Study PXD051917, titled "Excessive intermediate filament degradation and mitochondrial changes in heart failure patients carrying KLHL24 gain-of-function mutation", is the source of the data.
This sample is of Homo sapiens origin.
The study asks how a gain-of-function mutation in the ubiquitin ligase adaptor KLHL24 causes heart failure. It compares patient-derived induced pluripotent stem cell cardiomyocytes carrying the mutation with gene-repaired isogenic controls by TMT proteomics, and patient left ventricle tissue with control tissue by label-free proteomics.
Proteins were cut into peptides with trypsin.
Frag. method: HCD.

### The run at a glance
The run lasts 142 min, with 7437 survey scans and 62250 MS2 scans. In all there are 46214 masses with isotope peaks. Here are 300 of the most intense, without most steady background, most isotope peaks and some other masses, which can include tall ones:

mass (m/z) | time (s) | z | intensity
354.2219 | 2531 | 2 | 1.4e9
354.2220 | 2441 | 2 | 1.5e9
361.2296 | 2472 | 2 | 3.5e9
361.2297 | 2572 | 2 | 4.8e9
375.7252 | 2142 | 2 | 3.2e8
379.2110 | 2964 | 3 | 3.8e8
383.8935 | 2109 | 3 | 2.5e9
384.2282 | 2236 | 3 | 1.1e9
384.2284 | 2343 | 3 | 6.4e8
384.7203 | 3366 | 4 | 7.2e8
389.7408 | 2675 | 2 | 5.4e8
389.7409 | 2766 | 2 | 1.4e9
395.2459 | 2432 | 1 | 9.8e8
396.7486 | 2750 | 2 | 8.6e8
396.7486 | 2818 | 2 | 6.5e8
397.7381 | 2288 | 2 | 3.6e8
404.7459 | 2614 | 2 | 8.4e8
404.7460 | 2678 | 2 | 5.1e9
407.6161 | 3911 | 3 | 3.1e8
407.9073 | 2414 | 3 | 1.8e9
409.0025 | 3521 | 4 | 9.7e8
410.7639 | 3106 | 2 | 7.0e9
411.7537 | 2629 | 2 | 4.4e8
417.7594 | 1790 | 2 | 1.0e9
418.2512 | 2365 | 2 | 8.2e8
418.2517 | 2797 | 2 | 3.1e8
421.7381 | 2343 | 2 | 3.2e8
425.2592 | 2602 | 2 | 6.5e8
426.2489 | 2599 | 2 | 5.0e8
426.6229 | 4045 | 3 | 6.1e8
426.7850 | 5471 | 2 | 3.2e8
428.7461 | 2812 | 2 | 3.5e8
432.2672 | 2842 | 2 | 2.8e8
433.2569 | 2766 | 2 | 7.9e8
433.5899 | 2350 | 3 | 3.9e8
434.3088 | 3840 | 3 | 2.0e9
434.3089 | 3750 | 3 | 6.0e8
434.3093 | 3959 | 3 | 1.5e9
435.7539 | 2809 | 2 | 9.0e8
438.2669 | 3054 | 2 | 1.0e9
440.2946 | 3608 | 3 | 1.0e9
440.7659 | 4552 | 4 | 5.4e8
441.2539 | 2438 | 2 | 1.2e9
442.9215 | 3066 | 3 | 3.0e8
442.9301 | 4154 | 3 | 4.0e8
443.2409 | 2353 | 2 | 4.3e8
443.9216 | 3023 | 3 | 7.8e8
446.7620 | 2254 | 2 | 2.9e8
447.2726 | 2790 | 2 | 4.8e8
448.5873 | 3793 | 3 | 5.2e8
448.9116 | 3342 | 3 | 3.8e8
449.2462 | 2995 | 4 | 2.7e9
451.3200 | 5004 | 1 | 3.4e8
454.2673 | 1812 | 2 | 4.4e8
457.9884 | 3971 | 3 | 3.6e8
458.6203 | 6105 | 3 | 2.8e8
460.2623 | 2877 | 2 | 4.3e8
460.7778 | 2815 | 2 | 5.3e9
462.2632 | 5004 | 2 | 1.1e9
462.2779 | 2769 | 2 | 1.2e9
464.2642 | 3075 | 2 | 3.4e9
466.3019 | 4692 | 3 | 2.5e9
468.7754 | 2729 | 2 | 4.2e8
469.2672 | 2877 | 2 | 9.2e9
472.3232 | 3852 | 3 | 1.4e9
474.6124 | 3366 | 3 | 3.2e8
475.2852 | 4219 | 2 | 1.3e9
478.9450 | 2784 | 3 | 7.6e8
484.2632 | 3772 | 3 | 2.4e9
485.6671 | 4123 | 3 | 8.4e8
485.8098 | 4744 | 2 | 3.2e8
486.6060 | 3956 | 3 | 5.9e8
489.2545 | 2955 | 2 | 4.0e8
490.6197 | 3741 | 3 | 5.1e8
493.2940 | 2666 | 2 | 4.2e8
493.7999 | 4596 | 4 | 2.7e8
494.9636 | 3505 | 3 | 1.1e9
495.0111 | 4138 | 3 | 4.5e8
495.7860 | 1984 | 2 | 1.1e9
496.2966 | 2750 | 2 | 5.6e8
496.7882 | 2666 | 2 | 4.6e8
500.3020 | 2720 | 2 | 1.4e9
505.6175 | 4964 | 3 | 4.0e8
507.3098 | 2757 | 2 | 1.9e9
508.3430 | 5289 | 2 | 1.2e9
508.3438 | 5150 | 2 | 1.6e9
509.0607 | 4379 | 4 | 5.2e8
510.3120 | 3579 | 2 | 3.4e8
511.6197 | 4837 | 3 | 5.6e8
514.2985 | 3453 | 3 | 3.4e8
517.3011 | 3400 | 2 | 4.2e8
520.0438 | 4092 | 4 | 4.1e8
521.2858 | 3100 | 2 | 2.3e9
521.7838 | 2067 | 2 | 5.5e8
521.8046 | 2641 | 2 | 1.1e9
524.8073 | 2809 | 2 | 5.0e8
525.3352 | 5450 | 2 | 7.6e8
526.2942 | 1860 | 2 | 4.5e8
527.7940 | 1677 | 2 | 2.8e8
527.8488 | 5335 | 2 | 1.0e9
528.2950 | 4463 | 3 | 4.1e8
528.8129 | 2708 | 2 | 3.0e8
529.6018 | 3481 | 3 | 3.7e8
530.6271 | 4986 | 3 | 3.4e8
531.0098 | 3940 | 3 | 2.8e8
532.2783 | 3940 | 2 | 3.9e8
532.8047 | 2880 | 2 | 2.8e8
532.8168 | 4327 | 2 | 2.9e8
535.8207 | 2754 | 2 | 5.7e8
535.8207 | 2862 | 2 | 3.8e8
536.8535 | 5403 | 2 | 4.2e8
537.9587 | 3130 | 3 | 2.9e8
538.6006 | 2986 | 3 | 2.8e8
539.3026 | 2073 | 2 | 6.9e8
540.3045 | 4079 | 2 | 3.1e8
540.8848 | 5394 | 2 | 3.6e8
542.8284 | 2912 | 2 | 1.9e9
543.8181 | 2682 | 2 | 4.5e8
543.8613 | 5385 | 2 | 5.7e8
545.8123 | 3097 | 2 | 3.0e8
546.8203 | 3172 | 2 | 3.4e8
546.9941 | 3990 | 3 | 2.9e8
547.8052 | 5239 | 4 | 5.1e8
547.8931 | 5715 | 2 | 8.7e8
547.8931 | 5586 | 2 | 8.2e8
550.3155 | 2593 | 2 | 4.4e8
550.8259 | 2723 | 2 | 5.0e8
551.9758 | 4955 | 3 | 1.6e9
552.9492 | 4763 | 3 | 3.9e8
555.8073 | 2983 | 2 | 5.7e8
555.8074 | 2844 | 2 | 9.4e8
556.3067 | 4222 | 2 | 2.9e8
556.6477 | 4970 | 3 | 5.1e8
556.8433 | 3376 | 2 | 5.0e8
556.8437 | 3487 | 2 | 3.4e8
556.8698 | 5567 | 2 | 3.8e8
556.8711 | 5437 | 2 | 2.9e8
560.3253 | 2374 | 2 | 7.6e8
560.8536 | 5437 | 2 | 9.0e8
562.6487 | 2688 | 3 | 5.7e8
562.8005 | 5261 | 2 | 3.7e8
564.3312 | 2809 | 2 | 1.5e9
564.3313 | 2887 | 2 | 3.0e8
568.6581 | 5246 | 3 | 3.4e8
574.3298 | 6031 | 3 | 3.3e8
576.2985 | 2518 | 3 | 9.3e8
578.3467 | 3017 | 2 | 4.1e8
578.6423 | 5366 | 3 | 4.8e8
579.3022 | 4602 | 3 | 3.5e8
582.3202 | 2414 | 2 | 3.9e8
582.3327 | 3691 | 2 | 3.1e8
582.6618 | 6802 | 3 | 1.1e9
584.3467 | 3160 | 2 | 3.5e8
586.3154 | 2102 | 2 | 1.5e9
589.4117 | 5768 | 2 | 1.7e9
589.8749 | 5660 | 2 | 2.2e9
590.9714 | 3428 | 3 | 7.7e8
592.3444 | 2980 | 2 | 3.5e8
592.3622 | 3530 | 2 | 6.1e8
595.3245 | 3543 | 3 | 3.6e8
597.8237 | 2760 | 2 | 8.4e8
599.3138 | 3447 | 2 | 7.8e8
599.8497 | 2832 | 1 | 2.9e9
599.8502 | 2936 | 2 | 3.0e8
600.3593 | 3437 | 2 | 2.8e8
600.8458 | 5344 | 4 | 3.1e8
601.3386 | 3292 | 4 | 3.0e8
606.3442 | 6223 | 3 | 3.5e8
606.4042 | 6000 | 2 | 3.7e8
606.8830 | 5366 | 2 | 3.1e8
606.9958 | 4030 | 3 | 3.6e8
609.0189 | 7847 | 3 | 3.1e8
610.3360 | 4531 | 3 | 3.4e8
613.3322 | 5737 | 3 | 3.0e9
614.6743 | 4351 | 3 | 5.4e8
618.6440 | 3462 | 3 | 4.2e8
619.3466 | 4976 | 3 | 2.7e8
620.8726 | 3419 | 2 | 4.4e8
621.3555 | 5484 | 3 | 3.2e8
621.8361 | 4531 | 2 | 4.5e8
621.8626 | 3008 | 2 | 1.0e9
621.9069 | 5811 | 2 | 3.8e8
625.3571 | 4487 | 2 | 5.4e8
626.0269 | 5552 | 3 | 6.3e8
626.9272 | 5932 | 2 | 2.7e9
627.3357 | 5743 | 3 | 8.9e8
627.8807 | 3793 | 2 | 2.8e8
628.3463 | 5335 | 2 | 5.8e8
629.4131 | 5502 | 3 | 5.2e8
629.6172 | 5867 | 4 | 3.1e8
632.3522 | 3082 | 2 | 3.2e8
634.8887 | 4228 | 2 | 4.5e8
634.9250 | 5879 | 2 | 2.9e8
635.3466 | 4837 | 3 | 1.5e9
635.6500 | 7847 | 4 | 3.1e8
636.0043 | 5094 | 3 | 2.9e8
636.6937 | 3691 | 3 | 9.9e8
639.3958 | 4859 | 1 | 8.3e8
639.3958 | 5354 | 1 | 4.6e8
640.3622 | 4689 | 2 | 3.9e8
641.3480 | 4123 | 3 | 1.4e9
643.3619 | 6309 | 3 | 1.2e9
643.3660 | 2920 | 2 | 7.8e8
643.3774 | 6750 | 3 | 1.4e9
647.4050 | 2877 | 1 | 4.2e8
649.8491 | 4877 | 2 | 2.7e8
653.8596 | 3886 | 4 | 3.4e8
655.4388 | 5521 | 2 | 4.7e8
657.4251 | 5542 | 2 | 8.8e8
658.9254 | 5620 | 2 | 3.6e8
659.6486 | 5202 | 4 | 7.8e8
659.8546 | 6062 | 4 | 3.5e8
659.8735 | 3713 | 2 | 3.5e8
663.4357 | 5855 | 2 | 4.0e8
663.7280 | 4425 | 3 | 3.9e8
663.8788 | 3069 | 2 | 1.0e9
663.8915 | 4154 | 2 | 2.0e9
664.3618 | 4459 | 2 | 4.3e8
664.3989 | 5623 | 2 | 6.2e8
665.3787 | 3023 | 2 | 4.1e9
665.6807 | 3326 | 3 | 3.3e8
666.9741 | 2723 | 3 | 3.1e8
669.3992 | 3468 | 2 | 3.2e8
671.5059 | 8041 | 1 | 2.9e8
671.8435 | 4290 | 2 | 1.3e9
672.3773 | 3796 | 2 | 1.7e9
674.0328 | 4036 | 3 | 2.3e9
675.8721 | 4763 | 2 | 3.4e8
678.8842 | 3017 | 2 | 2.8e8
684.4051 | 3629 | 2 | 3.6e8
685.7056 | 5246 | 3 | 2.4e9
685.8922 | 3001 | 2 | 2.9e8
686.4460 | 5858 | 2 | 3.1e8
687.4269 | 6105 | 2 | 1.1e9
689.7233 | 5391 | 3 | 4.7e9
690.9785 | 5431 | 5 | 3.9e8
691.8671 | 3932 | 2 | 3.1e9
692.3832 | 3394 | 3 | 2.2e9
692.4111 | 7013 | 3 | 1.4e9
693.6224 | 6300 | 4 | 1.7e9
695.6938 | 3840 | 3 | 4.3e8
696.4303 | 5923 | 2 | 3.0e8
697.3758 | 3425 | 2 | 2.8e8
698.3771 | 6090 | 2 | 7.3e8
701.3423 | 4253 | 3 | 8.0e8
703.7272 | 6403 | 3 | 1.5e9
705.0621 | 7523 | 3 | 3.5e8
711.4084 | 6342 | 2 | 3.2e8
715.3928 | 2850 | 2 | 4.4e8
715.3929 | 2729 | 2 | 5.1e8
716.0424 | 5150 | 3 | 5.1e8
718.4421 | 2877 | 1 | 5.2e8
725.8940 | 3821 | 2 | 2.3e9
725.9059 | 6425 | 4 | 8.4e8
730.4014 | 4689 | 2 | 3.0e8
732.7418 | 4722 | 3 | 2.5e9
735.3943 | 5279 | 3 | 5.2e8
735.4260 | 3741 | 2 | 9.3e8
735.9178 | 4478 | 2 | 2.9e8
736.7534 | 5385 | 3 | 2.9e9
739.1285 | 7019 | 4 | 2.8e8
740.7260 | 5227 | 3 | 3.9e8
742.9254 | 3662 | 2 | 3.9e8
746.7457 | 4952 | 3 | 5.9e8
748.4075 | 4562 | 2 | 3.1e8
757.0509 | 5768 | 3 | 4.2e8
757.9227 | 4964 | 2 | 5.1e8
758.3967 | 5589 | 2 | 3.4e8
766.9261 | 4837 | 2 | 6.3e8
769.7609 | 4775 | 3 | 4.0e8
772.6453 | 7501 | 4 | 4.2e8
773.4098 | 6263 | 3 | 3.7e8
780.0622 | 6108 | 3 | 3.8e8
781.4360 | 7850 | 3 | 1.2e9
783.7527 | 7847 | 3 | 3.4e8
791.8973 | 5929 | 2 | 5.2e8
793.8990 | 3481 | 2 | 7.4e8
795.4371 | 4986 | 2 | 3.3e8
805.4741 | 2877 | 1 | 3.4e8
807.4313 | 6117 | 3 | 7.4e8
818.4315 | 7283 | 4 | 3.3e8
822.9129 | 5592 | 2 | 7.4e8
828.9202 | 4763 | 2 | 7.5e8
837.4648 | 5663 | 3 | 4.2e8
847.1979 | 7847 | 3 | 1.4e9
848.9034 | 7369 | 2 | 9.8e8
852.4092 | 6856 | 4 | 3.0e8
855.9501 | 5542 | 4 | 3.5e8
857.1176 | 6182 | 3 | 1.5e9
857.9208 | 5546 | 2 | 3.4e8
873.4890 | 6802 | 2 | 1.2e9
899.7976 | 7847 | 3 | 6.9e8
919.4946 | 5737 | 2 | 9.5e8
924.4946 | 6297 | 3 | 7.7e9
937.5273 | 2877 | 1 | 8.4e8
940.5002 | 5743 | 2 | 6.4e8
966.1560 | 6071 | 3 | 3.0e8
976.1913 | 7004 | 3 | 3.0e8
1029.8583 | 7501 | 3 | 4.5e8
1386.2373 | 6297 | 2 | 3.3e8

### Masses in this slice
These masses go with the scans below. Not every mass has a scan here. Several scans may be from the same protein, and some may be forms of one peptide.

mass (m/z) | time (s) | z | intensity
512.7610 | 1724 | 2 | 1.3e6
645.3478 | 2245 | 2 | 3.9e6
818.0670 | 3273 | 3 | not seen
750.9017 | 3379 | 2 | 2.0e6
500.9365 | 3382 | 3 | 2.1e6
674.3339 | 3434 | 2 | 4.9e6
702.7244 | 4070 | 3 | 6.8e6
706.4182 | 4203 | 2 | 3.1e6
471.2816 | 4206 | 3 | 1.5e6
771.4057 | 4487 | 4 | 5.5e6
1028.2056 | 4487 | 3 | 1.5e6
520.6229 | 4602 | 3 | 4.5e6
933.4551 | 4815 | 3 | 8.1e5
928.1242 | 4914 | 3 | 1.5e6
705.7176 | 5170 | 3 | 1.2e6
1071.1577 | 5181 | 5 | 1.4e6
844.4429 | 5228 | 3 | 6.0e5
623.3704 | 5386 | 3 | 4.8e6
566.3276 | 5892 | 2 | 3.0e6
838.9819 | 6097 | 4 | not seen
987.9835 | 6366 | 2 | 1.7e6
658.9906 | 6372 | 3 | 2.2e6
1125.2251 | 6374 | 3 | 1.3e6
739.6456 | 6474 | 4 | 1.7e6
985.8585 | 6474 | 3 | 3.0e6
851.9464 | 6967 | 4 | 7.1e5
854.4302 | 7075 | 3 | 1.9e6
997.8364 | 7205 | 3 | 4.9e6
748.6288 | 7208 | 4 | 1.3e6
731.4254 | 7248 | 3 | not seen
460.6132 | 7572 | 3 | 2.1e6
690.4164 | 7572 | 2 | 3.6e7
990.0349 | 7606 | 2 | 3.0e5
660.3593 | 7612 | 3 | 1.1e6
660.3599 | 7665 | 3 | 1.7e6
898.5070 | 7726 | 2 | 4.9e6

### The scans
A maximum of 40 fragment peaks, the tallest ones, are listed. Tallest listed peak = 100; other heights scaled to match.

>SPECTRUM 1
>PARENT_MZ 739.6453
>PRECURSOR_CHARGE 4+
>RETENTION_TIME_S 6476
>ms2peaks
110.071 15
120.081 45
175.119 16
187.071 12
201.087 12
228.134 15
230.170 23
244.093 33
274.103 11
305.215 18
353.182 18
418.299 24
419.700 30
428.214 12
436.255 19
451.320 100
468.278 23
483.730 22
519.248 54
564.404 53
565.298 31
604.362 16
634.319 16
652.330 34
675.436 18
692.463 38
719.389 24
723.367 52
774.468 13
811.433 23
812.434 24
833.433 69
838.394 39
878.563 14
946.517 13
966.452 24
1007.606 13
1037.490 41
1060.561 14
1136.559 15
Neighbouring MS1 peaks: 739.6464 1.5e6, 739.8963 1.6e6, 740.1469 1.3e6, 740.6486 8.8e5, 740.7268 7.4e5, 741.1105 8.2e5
ID: (tmtpro)-MESADQAVAELNGTQVESVQLK(tmtpro)
Confidence: near certain, 99%
From: Negative elongation factor E (NELFE, P18615)
Matched peaks:
AD internal	187.071
AE internal	201.087
LN internal	228.134
DQ internal	244.093
SAD internal	274.103
intact tag	305.215
AELN internal	428.214
b1	436.255
y1	451.320
y2	564.404
b2	565.298
b3-H2O	634.319
b3	652.330
y3-NH3	675.436
y3	692.463
b4	723.367
b5	838.394
y5	878.563
b6	966.452
y6	1007.606
b7	1037.490
b8	1136.559

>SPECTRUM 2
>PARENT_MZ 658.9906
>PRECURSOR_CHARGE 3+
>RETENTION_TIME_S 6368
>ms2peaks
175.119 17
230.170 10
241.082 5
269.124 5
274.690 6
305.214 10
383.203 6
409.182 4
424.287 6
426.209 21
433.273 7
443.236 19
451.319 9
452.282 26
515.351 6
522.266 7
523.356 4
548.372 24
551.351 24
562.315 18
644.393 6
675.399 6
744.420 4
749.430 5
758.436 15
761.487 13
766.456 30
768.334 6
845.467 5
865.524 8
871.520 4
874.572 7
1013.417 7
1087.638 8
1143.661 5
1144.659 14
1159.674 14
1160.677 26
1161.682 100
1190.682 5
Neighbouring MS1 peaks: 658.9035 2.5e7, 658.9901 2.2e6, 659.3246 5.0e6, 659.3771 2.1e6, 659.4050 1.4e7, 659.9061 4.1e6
ID: (tmtpro)-QELSTVNMMDEFAR
Confidence: very likely, 90%
From: Guided entry of tail-anchored proteins factor 1 (GET1, O00258)
Matched peaks:
y1	175.119
intact tag	305.214
b1	433.273
y4	522.266
b2	562.315
b3	675.399
b4-H2O	744.420
y6	768.334
b5-H2O	845.467
y8	1013.417

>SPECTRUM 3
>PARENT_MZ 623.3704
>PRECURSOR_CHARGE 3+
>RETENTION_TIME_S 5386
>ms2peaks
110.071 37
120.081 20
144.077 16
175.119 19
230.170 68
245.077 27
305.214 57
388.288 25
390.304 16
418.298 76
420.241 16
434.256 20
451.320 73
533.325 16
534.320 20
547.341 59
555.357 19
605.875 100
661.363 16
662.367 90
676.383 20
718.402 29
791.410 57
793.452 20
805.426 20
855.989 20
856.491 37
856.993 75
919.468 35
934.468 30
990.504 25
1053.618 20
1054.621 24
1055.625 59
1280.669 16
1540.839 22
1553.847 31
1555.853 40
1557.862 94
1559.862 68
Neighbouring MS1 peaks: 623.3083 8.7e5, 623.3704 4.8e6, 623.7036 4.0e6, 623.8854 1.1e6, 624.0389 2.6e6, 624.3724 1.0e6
ID: (tmtpro)-ELEEEITLRK(tmtpro)
Confidence: very likely, 90%
From: Rho-associated protein kinase 2 (ROCK2, O75116)
Matched peaks:
intact tag	305.214
b1	434.256
y1	451.320
b2	547.341
b3	676.383
b4	805.426
b5	934.468

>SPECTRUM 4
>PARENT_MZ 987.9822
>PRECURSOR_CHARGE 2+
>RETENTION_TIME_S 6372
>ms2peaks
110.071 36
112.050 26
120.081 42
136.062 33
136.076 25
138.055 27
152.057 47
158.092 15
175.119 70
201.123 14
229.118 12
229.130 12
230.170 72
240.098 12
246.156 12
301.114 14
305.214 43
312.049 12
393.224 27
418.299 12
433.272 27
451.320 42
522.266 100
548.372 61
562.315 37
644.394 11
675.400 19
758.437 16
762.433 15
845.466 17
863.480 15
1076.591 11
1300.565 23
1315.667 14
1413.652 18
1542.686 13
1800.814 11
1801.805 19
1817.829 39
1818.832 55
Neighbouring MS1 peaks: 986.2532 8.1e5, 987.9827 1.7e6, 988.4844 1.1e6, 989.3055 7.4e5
The same neutral mass as scan 2, at another charge and at about the same time. The peaks in common include scan 2's b1, b2, b3, y1 and y4.
ID: (tmtpro)-QELSTVNMMDEFAR
Confidence: near certain, 99%
From: Guided entry of tail-anchored proteins factor 1 (GET1, O00258)
Matched peaks:
F immonium	120.081
y1-NH3	158.092
y1	175.119
LS internal	201.123
y2-NH3	229.130
y2	246.156
intact tag	305.214
y3	393.224
b1	433.272
y4	522.266
b2	562.315
b3	675.400
b4	762.433
b5-H2O	845.466
b5	863.480
b7	1076.591
y11	1300.565
y12	1413.652
y13	1542.686

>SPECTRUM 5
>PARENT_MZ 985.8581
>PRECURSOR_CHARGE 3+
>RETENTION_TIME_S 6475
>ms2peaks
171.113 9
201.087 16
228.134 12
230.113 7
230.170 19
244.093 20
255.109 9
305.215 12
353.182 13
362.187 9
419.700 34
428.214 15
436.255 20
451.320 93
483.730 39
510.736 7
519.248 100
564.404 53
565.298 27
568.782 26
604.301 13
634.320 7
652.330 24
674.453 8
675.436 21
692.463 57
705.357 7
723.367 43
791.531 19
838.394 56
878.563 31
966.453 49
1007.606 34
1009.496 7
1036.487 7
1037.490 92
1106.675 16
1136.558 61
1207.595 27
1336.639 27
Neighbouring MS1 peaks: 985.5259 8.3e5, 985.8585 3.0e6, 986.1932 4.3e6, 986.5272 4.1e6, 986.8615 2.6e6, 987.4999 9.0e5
Same neutral mass as scan 1, in a different charge state and at about the same time. Recurring here: that scan's b6, b7, b8, y1, y2, y3, y5 and y6.
ID: (tmtpro)-MESADQAVAELNGTQVESVQLK(tmtpro)
Confidence: near certain, 99%
From: Negative elongation factor E (NELFE, P18615)
Matched peaks:
AV internal	171.113
AE internal	201.087
LN internal	228.134
TQ internal	230.113
DQ internal	244.093
intact tag	305.215
AELN internal	428.214
b1	436.255
y1	451.320
y2	564.404
b2	565.298
b3-H2O	634.320
b3	652.330
y3-H2O	674.453
y3-NH3	675.436
y3	692.463
b4-H2O	705.357
b4	723.367
y4	791.531
b5	838.394
y5	878.563
b6	966.453
y6	1007.606
a7	1009.496
b7	1037.490
y7	1106.675
b8	1136.558
b9	1207.595
b10	1336.639

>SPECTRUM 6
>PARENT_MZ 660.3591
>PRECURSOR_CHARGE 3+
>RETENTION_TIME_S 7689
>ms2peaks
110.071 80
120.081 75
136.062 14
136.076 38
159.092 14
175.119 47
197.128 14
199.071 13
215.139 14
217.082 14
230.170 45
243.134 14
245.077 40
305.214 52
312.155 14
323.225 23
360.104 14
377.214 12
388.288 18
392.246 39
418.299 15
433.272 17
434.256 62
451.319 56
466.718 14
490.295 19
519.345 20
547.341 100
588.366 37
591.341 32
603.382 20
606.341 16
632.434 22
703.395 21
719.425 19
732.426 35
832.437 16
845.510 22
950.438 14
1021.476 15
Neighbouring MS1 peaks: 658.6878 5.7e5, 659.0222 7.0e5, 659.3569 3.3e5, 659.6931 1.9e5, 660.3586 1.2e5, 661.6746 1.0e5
ID: (tmtpro)-GAGTN(deam)EDALIEILTTR
Confidence: very likely, 95%
From: Annexin A3 (ANXA3, P12429)
Matched peaks:
y1	175.119
intact tag	305.214
N(deam)ED internal	360.104
y3	377.214
b2	433.272
b3	490.295
b4	591.341
y5	603.382
y6	732.426
y7	845.510
b7	950.438
b8	1021.476

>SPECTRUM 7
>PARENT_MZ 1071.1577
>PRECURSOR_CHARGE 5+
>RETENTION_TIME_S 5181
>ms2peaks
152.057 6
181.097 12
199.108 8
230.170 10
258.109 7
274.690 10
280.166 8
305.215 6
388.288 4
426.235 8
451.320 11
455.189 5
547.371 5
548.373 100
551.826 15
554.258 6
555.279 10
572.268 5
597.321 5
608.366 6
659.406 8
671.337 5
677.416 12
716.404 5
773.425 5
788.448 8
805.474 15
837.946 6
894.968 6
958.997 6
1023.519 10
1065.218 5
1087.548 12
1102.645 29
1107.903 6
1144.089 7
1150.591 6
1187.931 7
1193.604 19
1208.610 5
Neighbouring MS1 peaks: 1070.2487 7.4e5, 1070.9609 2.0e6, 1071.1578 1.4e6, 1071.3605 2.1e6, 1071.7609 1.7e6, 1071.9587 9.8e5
ID: (tmtpro)-YEVSK(tmtpro)SENENQEQIEESK(tmtpro)EQQEPSSGGSVVPTVQEPK(tmtpro) at M+1
Confidence: very likely, 95%
From: Protein disulfide-isomerase TMX3 (TMX3, Q96JJ7)
Matched peaks:
PT-H2O internal	181.097
PT internal	199.108
QE internal	258.109
y2 2+	274.690
intact tag	305.215
PTVQ internal	426.235
y1	451.320
y2	548.373
y7 2+	551.826
PTVQE internal	555.279
b2	597.321
b5 2+	608.366
y3-H2O	659.406
y3	677.416
b7 2+	716.404
b8 2+	773.425
y4-NH3	788.448
y4	805.474
b9 2+	837.946
b10 2+	894.968
b11 2+	958.997
b12 2+	1023.519
b19 3+	1065.218
b13 2+	1087.548
y7	1102.645
b20 3+	1107.903
b14 2+	1144.089
b21 3+	1150.591
b22 3+	1193.604
b15 2+	1208.610

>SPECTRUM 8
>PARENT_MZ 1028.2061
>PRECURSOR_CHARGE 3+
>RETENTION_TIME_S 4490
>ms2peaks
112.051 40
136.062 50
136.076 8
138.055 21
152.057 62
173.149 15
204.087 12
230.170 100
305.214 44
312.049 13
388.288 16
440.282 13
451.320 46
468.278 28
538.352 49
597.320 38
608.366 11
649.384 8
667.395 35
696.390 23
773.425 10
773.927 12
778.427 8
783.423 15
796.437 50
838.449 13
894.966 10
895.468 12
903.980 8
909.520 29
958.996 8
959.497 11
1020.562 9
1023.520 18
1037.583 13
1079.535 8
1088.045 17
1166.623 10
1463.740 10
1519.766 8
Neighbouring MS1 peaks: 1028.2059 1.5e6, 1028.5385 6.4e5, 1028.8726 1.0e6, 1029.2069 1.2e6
ID: (tmtpro)-YEVSK(tmtpro)SENENQEQIEESK(tmtpro)
Confidence: near certain, 99%
From: Protein disulfide-isomerase TMX3 (TMX3, Q96JJ7)
Matched peaks:
Y immonium	136.076
intact tag	305.214
a1	440.282
y1	451.320
b1	468.278
y2	538.352
b2	597.320
b5 2+	608.366
y3-H2O	649.384
y3	667.395
b3	696.390
b8 2+	773.425
b8 2+ isotope	773.927
y4-H2O	778.427
b4	783.423
y4	796.437
b10 2+	894.966
b10 2+ isotope	895.468
y5	909.520
b11 2+	958.996
b11 2+ isotope	959.497
y6-NH3	1020.562
b12 2+	1023.520
y6	1037.583
y7	1166.623
y10-H2O	1519.766

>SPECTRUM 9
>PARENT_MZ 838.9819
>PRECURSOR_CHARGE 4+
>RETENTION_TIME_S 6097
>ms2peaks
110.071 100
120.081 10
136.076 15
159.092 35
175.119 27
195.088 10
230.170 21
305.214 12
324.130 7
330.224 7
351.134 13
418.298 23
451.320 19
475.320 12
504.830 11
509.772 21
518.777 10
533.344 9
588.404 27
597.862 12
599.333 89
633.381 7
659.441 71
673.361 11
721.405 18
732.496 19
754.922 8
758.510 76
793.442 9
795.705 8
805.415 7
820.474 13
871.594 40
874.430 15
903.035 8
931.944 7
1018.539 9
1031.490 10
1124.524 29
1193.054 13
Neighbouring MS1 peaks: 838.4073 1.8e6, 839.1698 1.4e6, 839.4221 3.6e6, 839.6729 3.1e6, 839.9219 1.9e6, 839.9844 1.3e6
ID: not identified

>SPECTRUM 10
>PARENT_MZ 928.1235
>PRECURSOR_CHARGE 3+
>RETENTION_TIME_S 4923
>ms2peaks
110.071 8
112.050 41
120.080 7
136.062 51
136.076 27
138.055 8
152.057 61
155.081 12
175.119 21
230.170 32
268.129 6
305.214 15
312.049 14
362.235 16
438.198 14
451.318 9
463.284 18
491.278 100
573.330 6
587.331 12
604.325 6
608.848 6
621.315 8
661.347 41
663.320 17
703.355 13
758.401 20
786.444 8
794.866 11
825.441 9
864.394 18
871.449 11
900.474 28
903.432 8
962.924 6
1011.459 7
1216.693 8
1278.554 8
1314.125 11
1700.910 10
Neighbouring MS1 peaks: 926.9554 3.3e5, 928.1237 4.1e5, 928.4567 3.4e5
ID: (tmtpro)-LRDEQLNAPYSC(cam)QAEGPC(cam)LTR
Confidence: very likely, 90%
From: Threonine--tRNA ligase 2, cytoplasmic (TARS3, A2RTX5)
Matched peaks:
Y immonium	136.076
y1	175.119
intact tag	305.214
b7 2+	587.331
y6	703.355
y8	903.432
y11	1278.554

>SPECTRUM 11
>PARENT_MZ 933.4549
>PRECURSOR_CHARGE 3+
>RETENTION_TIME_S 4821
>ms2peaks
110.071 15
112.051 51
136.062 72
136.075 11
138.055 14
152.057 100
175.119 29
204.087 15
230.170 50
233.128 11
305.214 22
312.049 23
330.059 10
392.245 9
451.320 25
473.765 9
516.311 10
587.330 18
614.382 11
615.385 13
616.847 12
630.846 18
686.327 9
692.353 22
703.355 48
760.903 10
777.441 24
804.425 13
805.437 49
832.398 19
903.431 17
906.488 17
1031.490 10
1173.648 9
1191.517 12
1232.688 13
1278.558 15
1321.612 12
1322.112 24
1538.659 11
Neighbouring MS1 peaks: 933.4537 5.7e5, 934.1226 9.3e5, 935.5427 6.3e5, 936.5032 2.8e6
ID: unidentified

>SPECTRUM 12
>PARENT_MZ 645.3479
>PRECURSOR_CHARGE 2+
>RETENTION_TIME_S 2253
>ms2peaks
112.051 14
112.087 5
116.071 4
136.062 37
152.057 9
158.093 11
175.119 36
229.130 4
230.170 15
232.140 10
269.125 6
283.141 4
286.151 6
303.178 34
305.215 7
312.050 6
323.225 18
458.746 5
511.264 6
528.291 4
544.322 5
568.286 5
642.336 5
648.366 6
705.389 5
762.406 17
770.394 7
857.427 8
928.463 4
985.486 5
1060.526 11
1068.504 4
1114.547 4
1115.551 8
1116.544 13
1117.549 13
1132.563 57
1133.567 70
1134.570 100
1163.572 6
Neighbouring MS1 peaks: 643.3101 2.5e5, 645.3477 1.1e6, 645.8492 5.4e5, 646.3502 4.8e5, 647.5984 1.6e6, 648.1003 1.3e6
ID: (tmtpro)-GASGAGGPGGAAR
Confidence: near certain, 98%
From: E3 ubiquitin-protein ligase TRIM47 (TRIM47, Q96LD4)
Matched peaks:
R-NH3 immonium	112.087
y1-NH3	158.093
y1	175.119
y2-NH3	229.130
intact tag	305.215
y6-NH3	511.264
y6	528.291
y7-NH3	568.286
y8	642.336
b5	648.366
b6	705.389
b7	762.406
y10	770.394
y11	857.427
y12	928.463

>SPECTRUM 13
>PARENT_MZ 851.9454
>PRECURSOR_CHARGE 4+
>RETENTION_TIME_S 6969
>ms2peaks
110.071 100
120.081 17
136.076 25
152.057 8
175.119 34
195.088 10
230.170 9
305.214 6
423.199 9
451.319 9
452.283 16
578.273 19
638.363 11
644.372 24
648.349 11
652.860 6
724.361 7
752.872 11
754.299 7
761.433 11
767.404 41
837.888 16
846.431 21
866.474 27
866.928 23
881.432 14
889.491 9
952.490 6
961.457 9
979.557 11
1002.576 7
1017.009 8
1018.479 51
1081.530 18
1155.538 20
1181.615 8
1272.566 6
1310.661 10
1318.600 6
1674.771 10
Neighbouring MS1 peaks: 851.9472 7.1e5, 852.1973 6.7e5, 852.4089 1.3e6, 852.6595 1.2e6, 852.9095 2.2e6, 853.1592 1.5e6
ID: (tmtpro)-VSSELEQARPQTSGEEELQLQLALAMSR
Confidence: very likely, 90%
From: Epsin-2 (EPN2, O95208)
Matched peaks:
y1	175.119
intact tag	305.214
y6	648.349
b9 2+	652.860
y7	761.433
y8	889.491
b15 2+	952.490
y9	1002.576
b16 2+	1017.009
b17 2+	1081.530
Likely co-fragmented peptide: (tmtpro)-FWEVISDEHGIDPTGTYHGDSDLQLDR (4+, m/z 852.41): b2 638.363, y5 644.372, b3 767.404, y7 846.431, b4 866.474, y8 961.457, b5 979.557, y9 1018.479, y10 1155.538, b7 1181.615, b8 1310.661, y11 1318.600, y15 1674.771

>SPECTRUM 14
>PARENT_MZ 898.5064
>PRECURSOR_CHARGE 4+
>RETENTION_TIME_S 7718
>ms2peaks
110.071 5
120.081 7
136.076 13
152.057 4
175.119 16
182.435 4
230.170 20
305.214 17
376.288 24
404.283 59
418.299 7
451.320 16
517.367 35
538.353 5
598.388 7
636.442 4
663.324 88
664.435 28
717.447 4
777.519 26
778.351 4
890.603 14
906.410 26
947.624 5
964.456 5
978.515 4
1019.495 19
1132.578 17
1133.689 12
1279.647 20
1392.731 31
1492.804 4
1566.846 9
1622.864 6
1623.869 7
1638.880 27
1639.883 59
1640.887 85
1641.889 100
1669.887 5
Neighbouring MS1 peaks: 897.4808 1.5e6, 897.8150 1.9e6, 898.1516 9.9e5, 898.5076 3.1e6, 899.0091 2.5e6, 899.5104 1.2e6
ID: unassigned

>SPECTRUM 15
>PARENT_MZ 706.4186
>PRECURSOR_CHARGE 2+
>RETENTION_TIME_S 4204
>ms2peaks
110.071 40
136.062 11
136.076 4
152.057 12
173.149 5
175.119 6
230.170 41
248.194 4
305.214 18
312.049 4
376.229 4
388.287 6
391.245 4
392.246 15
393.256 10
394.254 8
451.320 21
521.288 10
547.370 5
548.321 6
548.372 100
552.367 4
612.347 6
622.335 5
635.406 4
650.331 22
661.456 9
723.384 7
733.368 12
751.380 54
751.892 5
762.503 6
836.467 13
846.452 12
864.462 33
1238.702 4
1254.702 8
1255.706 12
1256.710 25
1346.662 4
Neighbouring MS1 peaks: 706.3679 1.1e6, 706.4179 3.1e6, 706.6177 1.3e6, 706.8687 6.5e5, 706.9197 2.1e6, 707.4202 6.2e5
ID: (tmtpro)-SEETLPK(tmtpro)
Confidence: near certain, 99%
From: Histone-lysine N-methyltransferase EHMT2 (EHMT2, Q96KQ7)
Matched peaks:
intact tag	305.214
b1	392.246
y1	451.320
b2	521.288
y2	548.372
a3	622.335
b3	650.331
y3	661.456
a4	723.384
b4-H2O	733.368
b4	751.380
y4	762.503
a5	836.467
b5-H2O	846.452
b5	864.462

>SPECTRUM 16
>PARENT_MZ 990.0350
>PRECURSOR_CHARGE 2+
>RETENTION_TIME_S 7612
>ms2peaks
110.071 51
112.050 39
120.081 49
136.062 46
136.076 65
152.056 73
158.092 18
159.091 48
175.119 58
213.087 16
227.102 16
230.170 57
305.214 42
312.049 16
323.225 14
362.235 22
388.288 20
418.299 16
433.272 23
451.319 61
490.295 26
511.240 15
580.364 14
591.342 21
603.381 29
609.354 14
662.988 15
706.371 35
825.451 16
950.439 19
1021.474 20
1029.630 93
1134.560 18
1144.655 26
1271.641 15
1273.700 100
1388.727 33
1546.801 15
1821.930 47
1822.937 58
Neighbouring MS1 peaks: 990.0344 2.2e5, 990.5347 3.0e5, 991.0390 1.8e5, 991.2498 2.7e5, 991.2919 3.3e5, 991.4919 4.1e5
The same neutral mass as scan 6, in a different charge state. The peaks in common include scan 6's b2, b3, b4, b7, b8, y1 and y5.
ID: (tmtpro)-GAGTN(deam)EDALIEILTTR
Confidence: near certain, 99%
From: Annexin A3 (ANXA3, P12429)
Matched peaks:
y1-NH3	158.092
y1	175.119
intact tag	305.214
b1	362.235
b2	433.272
b3	490.295
b4	591.342
y5	603.381
b5	706.371
b7	950.439
b8	1021.474
y9	1029.630
b9	1134.560
y10	1144.655
y11	1273.700
y12	1388.727
y14	1546.801

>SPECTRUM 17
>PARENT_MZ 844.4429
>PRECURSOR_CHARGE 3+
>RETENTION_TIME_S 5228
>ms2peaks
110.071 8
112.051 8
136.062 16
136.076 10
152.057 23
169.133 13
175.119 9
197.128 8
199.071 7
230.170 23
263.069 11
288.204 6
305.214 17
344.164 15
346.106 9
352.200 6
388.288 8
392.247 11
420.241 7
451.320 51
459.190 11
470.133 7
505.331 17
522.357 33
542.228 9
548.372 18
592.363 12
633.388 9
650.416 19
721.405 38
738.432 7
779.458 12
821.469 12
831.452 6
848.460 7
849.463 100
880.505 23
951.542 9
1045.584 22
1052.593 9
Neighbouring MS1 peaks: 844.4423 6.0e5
ID: (tmtpro)-SLSEQPVM(ox)DTATATEQAK(tmtpro)
Confidence: near certain, 99%
From: Negative elongation factor E (NELFE, P18615)
Matched peaks:
PV-CO internal	169.133
PV internal	197.128
M(ox)D internal	263.069
intact tag	305.214
PVM(ox) internal	344.164
b1	392.247
y1	451.320
PVM(ox)D internal	459.190
b2	505.331
y2	522.357
b3	592.363
y3-NH3	633.388
y3	650.416
b4	721.405
y4	779.458
a5	821.469
b5-H2O	831.452
b5	849.463
y5	880.505
y6	951.542
b7	1045.584
y7	1052.593

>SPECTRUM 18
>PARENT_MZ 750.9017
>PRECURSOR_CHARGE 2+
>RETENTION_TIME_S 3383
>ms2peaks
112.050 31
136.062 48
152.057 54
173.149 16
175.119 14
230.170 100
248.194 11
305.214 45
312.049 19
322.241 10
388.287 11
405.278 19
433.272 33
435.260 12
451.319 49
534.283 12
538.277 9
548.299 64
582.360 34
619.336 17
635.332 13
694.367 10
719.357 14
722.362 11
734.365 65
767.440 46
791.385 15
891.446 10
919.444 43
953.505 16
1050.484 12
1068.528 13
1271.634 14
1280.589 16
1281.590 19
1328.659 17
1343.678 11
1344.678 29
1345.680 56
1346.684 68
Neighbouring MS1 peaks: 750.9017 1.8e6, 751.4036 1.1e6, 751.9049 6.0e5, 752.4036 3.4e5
ID: (tmtpro)-QDADGQMK(tmtpro)
Confidence: near certain, 99%
From: Rho-associated protein kinase 2 (ROCK2, O75116)
Matched peaks:
intact tag	305.214
a1	405.278
b1	433.272
y1	451.319
b2	548.299
y2	582.360
b3	619.336
b4	734.365
y4	767.440
b5	791.385
a6	891.446
b6	919.444
y6	953.505
b7	1050.484
y7	1068.528

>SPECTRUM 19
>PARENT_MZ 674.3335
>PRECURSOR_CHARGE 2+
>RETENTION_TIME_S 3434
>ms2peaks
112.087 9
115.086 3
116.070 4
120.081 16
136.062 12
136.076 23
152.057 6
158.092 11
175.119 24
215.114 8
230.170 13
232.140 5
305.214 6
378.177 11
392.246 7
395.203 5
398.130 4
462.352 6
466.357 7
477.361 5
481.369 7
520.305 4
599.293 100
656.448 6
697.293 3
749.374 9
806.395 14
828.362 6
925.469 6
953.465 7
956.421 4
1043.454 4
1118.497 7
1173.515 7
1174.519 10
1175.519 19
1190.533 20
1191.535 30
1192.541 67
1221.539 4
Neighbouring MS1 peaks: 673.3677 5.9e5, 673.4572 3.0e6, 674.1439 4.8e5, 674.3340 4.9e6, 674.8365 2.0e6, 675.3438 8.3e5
ID: (tmtpro)-SQGGDGFYGR
Confidence: near certain, 99%
From: Rho-associated protein kinase 2 (ROCK2, O75116)
Matched peaks:
R-NH3 immonium	112.087
F immonium	120.081
Y immonium	136.076
y1-NH3	158.092
y1	175.119
y2-NH3	215.114
y2	232.140
intact tag	305.214
y3-NH3	378.177
b1	392.246
y3	395.203
b2	520.305
y5	599.293
y6-NH3	697.293
b5	749.374
b6	806.395
y8	828.362
a7	925.469
b7	953.465
y9	956.421

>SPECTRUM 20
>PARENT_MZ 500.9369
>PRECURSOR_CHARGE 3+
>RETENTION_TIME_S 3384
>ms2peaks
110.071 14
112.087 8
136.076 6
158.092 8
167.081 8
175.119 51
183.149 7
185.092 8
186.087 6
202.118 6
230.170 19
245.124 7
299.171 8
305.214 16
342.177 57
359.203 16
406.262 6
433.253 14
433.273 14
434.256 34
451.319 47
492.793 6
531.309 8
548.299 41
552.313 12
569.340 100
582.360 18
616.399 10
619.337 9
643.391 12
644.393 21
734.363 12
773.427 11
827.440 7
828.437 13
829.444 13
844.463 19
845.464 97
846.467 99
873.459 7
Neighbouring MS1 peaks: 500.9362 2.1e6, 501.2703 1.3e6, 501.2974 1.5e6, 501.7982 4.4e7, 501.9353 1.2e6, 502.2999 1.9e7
The same neutral mass as scan 18, in a different charge state and at about the same time. Recurring here: scan 18's b1, b2, b3, b4, y1 and y2.
ID: (tmtpro)-QDADGQMK(tmtpro)
Confidence: near certain, 99%
From: Rho-associated protein kinase 2 (ROCK2, O75116)
Matched peaks:
intact tag	305.214
b1	433.273
y1	451.319
b2	548.299
y2	582.360
b3	619.337
b4	734.363

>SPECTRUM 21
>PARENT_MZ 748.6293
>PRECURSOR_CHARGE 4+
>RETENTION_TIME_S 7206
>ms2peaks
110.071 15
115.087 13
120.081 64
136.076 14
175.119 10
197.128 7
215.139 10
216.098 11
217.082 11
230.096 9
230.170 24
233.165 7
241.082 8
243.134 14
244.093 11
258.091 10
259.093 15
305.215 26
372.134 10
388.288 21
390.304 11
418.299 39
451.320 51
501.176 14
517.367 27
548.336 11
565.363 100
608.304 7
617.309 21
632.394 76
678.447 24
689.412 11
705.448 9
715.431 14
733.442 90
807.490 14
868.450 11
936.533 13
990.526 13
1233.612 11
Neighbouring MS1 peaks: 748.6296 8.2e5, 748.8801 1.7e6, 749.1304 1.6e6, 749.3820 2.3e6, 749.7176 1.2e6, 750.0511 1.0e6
ID: (tmtpro)-IVDTPC(cam)NEMNTDTFLEEINK(tmtpro)
Confidence: near certain, 99%
From: Probable aminopeptidase NPEPL1 (NPEPL1, Q8NDH3)
Matched peaks:
F immonium	120.081
LE-CO internal	215.139
NT internal	216.098
DT internal	217.082
PC(cam)-CO internal	230.096
EE-H2O internal	241.082
LE internal	243.134
NE internal	244.093
PC(cam) internal	258.091
EE internal	259.093
intact tag	305.215
PC(cam)N internal	372.134
a1	390.304
b1	418.299
y1	451.320
PC(cam)NE internal	501.176
b2	517.367
y2-NH3	548.336
y2	565.363
b3	632.394
y3	678.447
a4	705.448
b4-H2O	715.431
b4	733.442
y4	807.490
y5	936.533
b6	990.526
b8	1233.612

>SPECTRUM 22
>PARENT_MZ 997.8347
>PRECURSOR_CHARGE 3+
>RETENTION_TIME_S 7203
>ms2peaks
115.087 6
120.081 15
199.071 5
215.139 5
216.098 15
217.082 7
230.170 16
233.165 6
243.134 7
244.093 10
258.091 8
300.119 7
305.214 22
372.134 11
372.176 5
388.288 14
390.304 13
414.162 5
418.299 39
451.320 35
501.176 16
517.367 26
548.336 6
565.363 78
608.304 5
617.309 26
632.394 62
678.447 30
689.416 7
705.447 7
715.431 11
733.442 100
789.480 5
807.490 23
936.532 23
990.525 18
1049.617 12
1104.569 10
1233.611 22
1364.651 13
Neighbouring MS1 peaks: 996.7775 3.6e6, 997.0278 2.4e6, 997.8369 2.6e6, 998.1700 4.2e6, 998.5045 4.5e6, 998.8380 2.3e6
Same neutral mass as scan 21, in a different charge state and at about the same time. Shared peaks include that scan's b4, b6, b8, y1, y2, y3, y4 and y5.
ID: (tmtpro)-IVDTPC(cam)NEMNTDTFLEEINK(tmtpro)
Confidence: near certain, 99%
From: Probable aminopeptidase NPEPL1 (NPEPL1, Q8NDH3)
Matched peaks:
F immonium	120.081
DT-H2O internal	199.071
LE-CO internal	215.139
NT internal	216.098
DT internal	217.082
LE internal	243.134
NE internal	244.093
PC(cam) internal	258.091
intact tag	305.214
PC(cam)N internal	372.134
LEE internal	372.176
a1	390.304
b1	418.299
y1	451.320
PC(cam)NE internal	501.176
b2	517.367
y2-NH3	548.336
y2	565.363
b3	632.394
y3	678.447
a4	705.447
b4-H2O	715.431
b4	733.442
y4-H2O	789.480
y4	807.490
y5	936.532
b6	990.525
y6	1049.617
b7	1104.569
b8	1233.611
b9	1364.651

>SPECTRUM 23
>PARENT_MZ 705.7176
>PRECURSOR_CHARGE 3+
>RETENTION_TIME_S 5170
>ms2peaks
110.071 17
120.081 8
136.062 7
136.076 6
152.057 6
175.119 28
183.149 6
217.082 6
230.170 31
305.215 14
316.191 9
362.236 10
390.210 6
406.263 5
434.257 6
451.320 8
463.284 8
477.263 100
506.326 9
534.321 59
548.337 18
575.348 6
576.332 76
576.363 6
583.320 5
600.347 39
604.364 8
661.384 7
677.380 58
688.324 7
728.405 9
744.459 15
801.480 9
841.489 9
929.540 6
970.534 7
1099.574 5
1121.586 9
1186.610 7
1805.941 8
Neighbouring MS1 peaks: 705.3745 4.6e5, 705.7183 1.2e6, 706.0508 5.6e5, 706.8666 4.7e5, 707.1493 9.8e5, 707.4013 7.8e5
ID: (tmtpro)-TGAPLGQSEELQPLSQR
Confidence: near certain, 99%
From: Epsin-2 (EPN2, O95208)
Matched peaks:
y1	175.119
SE internal	217.082
intact tag	305.215
y3	390.210
b1	406.263
b2	463.284
a3	506.326
b3	534.321
y5-NH3	583.320
y5	600.347
y6	728.405
b5	744.459
b6	801.480
y7	841.489
b7	929.540
y8	970.534
y9	1099.574
y10	1186.610

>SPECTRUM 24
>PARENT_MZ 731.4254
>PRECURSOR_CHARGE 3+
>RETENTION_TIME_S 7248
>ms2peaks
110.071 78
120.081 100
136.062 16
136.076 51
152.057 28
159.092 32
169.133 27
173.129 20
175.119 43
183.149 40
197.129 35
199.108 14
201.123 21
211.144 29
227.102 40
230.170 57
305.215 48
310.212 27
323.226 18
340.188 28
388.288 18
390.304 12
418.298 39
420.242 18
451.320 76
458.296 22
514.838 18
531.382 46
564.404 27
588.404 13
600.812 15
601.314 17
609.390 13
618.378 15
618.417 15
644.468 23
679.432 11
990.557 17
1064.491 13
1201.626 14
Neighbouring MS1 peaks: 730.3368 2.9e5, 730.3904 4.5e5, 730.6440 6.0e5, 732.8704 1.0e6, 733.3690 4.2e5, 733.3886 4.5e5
ID: not identified

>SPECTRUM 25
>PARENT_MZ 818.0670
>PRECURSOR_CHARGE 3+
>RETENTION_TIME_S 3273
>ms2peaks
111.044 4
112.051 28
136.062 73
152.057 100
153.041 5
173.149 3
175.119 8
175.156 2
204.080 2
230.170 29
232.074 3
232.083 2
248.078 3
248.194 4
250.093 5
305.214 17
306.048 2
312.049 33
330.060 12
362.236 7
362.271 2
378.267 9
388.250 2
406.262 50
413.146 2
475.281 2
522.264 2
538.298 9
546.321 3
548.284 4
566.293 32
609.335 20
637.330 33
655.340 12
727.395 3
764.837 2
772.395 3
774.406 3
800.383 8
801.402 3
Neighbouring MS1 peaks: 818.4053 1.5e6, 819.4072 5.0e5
ID: not identified

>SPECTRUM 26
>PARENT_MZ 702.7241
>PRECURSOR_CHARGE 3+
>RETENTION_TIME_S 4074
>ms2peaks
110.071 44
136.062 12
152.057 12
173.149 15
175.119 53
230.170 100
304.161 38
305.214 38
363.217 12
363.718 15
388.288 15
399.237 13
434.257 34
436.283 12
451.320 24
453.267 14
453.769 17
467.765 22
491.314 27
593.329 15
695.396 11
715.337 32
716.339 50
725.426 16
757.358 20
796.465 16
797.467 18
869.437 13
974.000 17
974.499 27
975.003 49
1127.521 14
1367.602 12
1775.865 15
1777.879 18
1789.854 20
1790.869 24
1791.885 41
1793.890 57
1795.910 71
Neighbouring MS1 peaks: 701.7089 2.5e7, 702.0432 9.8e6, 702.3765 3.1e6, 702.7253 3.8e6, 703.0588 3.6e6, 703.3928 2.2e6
ID: (tmtpro)-ELK(tmtpro)EEC(cam)EEK(tmtpro)
Confidence: very likely, 90%
From: Rho-associated protein kinase 2 (ROCK2, O75116)
Matched peaks:
intact tag	305.214
b1	434.257
y1	451.320
y4	869.437
y6	1127.521

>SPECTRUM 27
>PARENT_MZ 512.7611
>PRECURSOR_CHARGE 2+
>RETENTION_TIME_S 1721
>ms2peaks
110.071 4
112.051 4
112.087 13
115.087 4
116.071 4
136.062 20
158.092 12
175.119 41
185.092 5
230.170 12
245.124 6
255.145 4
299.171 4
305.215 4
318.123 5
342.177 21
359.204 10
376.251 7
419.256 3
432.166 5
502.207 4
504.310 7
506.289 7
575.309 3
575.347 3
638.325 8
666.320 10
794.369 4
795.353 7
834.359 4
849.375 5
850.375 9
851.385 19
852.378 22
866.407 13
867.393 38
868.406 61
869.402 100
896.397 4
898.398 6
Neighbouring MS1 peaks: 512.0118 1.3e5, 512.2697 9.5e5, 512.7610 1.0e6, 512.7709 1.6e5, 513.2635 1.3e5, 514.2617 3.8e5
ID: (tmtpro)-GGSC(cam)PSR
Confidence: very likely, 95%
From: Histone-lysine N-methyltransferase EHMT2 (EHMT2, Q96KQ7)
Matched peaks:
R-NH3 immonium	112.087
y1-NH3	158.092
y1	175.119
y2-NH3	245.124
intact tag	305.215
y3-NH3	342.177
y3	359.204
b2	419.256
y4-NH3	502.207
b3	506.289
a4	638.325
b4	666.320

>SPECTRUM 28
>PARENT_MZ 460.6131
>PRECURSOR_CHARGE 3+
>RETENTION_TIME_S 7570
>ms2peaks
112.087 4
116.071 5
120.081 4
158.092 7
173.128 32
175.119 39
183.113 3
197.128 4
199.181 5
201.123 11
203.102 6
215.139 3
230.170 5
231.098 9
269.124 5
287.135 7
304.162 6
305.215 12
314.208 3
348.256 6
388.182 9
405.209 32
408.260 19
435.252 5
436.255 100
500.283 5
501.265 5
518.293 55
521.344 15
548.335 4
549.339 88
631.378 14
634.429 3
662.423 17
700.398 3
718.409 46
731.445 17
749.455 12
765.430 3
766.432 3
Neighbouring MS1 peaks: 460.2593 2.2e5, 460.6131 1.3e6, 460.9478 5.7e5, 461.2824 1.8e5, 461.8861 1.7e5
ID: (tmtpro)-MLISILTER
Confidence: near certain, 99%
From: Annexin A3 (ANXA3, P12429)
Matched peaks:
R-NH3 immonium	112.087
y1-NH3	158.092
IS-CO internal	173.128
y1	175.119
IS-H2O internal	183.113
LT-H2O internal	197.128
IS internal	201.123
TE-CO internal	203.102
LT internal	215.139
TE internal	231.098
y2-NH3	287.135
y2	304.162
intact tag	305.215
LIS internal	314.208
y3-NH3	388.182
y3	405.209
a1	408.260
b1	436.255
y4-H2O	500.283
y4-NH3	501.265
y4	518.293
a2	521.344
b2	549.339
y5	631.378
a3	634.429
b3	662.423
y6-H2O	700.398
y6	718.409
b4-H2O	731.445
b4	749.455

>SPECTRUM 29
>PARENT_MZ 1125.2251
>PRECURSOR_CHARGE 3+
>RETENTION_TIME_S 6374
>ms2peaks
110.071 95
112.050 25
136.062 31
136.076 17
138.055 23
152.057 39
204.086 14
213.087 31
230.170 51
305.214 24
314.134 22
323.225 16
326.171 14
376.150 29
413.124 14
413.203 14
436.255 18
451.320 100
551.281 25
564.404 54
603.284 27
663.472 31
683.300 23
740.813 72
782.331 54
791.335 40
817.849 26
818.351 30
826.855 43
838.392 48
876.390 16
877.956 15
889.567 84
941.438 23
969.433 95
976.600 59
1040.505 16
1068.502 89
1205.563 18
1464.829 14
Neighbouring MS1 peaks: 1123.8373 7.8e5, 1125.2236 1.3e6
ID: (tmtpro)-MDETGMVHC(cam)DTAVGTPDYISPEVLK(tmtpro)
Confidence: near certain, 99%
From: Rho-associated protein kinase 2 (ROCK2, O75116)
Matched peaks:
H immonium	110.071
Y immonium	136.076
PD internal	213.087
intact tag	305.214
TPD internal	314.134
PEV internal	326.171
PDY internal	376.150
HC(cam)D internal	413.124
SPEV internal	413.203
b1	436.255
y1	451.320
b2	551.281
y2	564.404
b8 2+	603.284
y3	663.472
b9 2+	683.300
b10 2+	740.813
b11-H2O 2+	782.331
b11 2+	791.335
b12-H2O 2+	817.849
b12-H2O 2+ isotope	818.351
b12 2+	826.855
b5	838.392
b13 2+	876.390
y5	889.567
a6	941.438
b6	969.433
y6	976.600
a7	1040.505
b7	1068.502
b8	1205.563
y10	1464.829

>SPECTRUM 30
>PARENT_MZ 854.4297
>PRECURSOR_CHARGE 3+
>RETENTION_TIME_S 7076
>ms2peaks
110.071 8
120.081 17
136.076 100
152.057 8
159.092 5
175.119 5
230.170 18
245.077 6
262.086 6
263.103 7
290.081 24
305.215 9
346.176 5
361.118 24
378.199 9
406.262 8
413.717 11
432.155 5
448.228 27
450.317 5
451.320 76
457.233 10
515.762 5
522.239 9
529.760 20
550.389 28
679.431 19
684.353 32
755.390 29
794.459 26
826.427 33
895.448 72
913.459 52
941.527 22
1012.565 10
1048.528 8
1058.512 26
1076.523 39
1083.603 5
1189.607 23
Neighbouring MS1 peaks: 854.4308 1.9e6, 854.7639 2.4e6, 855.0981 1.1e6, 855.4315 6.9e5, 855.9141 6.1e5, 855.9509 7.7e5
ID: (tmtpro)-TYDAASYIC(cam)EAAFDEVK(tmtpro)
Confidence: near certain, 99%
From: Lamina-associated polypeptide 2, isoform alpha (TMPO, P42166)
Matched peaks:
F immonium	120.081
Y immonium	136.076
DE internal	245.077
C(cam)E-CO internal	262.086
FD internal	263.103
C(cam)E internal	290.081
intact tag	305.215
C(cam)EA internal	361.118
b1	406.262
C(cam)EAA internal	432.155
y1	451.320
y2	550.389
y3	679.431
b3	684.353
b4	755.390
y4	794.459
b5	826.427
b6-H2O	895.448
b6	913.459
y5	941.527
y6	1012.565
a7	1048.528
b7-H2O	1058.512
b7	1076.523
y7	1083.603
b8	1189.607

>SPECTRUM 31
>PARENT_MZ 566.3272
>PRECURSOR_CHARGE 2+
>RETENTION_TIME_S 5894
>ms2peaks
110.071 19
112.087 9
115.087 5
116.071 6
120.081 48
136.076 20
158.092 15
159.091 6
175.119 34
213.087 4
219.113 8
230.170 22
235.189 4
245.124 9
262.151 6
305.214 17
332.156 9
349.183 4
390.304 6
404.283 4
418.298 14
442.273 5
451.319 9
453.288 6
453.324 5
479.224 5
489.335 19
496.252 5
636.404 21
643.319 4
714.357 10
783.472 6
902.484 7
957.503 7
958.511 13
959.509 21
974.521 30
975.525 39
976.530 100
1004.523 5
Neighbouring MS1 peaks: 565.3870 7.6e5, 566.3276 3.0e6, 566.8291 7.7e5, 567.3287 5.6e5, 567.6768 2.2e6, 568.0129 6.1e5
ID: (tmtpro)-IAFFSSR
Confidence: near certain, 99%
From: Histone-lysine N-methyltransferase EHMT2 (EHMT2, Q96KQ7)
Matched peaks:
R-NH3 immonium	112.087
F immonium	120.081
y1-NH3	158.092
y1	175.119
y2-NH3	245.124
y2	262.151
intact tag	305.214
y3-NH3	332.156
y3	349.183
a1	390.304
b1	418.298
y4-NH3	479.224
b2	489.335
y4	496.252
b3	636.404
y5	643.319
y6	714.357
b4	783.472

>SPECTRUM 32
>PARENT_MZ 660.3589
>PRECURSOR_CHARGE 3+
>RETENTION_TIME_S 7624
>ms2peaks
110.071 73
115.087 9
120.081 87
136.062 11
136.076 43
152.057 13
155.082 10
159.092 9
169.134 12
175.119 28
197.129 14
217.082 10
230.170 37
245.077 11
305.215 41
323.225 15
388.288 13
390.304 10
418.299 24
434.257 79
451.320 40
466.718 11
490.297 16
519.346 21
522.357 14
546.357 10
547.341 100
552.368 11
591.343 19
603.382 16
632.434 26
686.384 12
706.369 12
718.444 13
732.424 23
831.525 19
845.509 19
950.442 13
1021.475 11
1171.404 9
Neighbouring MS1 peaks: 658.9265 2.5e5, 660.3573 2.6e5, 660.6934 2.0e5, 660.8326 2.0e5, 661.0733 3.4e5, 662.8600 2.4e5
The same neutral mass as scan 16, in a different charge state and at about the same time. The peaks in common include scan 16's b3, b4, b5, b7, b8, y1 and y5.
ID: (tmtpro)-GAGTN(deam)EDALIEILTTR
Confidence: very likely, 95%
From: Annexin A3 (ANXA3, P12429)
Matched peaks:
y1	175.119
intact tag	305.215
b3	490.297
b4	591.343
y5	603.382
b5	706.369
y6	732.424
y7	845.509
b7	950.442
b8	1021.475

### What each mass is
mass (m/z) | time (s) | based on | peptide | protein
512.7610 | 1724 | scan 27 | (tmtpro)-GGSC(cam)PSR | EHMT2
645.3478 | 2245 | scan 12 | (tmtpro)-GASGAGGPGGAAR | TRIM47
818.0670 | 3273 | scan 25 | no label | -
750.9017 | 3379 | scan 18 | (tmtpro)-QDADGQMK(tmtpro) | ROCK2
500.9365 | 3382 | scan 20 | (tmtpro)-QDADGQMK(tmtpro) | ROCK2
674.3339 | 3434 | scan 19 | (tmtpro)-SQGGDGFYGR | ROCK2
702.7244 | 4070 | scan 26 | (tmtpro)-ELK(tmtpro)EEC(cam)EEK(tmtpro) | ROCK2
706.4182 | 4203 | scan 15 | (tmtpro)-SEETLPK(tmtpro) | EHMT2
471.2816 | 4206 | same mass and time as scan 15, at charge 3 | (tmtpro)-SEETLPK(tmtpro) | EHMT2
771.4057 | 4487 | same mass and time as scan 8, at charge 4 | (tmtpro)-YEVSK(tmtpro)SENENQEQIEESK(tmtpro) | TMX3
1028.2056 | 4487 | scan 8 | (tmtpro)-YEVSK(tmtpro)SENENQEQIEESK(tmtpro) | TMX3
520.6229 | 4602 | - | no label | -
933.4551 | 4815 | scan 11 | no label | -
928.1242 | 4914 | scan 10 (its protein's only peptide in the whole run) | (tmtpro)-LRDEQLNAPYSC(cam)QAEGPC(cam)LTR | TARS3 (rests on one peptide)
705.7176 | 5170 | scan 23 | (tmtpro)-TGAPLGQSEELQPLSQR | EPN2
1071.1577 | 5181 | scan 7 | (tmtpro)-YEVSK(tmtpro)SENENQEQIEESK(tmtpro)EQQEPSSGGSVVPTVQEPK(tmtpro) at M+1 | TMX3
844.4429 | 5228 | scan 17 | (tmtpro)-SLSEQPVM(ox)DTATATEQAK(tmtpro) | NELFE
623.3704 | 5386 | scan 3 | (tmtpro)-ELEEEITLRK(tmtpro) | ROCK2
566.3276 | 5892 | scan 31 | (tmtpro)-IAFFSSR | EHMT2
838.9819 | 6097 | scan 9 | no label | -
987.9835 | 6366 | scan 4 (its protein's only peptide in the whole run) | (tmtpro)-QELSTVNMMDEFAR | GET1 (rests on one peptide)
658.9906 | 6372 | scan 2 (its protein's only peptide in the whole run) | (tmtpro)-QELSTVNMMDEFAR | GET1 (rests on one peptide)
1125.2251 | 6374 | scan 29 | (tmtpro)-MDETGMVHC(cam)DTAVGTPDYISPEVLK(tmtpro) | ROCK2
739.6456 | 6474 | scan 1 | (tmtpro)-MESADQAVAELNGTQVESVQLK(tmtpro) | NELFE
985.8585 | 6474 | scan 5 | (tmtpro)-MESADQAVAELNGTQVESVQLK(tmtpro) | NELFE
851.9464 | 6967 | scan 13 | (tmtpro)-VSSELEQARPQTSGEEELQLQLALAMSR | EPN2
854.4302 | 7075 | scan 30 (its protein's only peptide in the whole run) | (tmtpro)-TYDAASYIC(cam)EAAFDEVK(tmtpro) | TMPO (rests on one peptide)
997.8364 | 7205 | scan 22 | (tmtpro)-IVDTPC(cam)NEMNTDTFLEEINK(tmtpro) | NPEPL1
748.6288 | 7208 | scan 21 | (tmtpro)-IVDTPC(cam)NEMNTDTFLEEINK(tmtpro) | NPEPL1
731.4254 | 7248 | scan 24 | no label | -
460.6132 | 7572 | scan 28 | (tmtpro)-MLISILTER | ANXA3
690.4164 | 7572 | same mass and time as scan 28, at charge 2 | (tmtpro)-MLISILTER | ANXA3
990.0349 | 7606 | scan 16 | (tmtpro)-GAGTN(deam)EDALIEILTTR | ANXA3
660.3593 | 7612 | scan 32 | (tmtpro)-GAGTN(deam)EDALIEILTTR | ANXA3
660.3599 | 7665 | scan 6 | (tmtpro)-GAGTN(deam)EDALIEILTTR | ANXA3
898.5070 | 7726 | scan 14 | no label | -

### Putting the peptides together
- Scans 1, 5 and 17: 2 peptides of Negative elongation factor E (NELFE, P18615). These scans cover residues 49-66 and 305-326 of its 380 residues.
- Scans 3, 18, 19, 20, 26 and 29: 5 peptides of Rho-associated protein kinase 2 (ROCK2, O75116). These scans cover residues 239-273, 483-492, 853-860 and 882-890 of its 1388 residues.
- Scans 6, 16, 28 and 32: 2 peptides of Annexin A3 (ANXA3, P12429). These scans cover residues 40-48 and 105-120 of its 323 residues.
- Scans 7 and 8: 2 peptides of Protein disulfide-isomerase TMX3 (TMX3, Q96JJ7). These scans cover residues 410-446 of its 454 residues.
- Scans 13 and 23: 2 peptides of Epsin-2 (EPN2, O95208). These scans cover residues 210-226 and 261-288 of its 641 residues.
- Scans 15, 27 and 31: 3 peptides of Histone-lysine N-methyltransferase EHMT2 (EHMT2, Q96KQ7). These scans cover residues 47-53, 123-129 and 1136-1142 of its 1210 residues.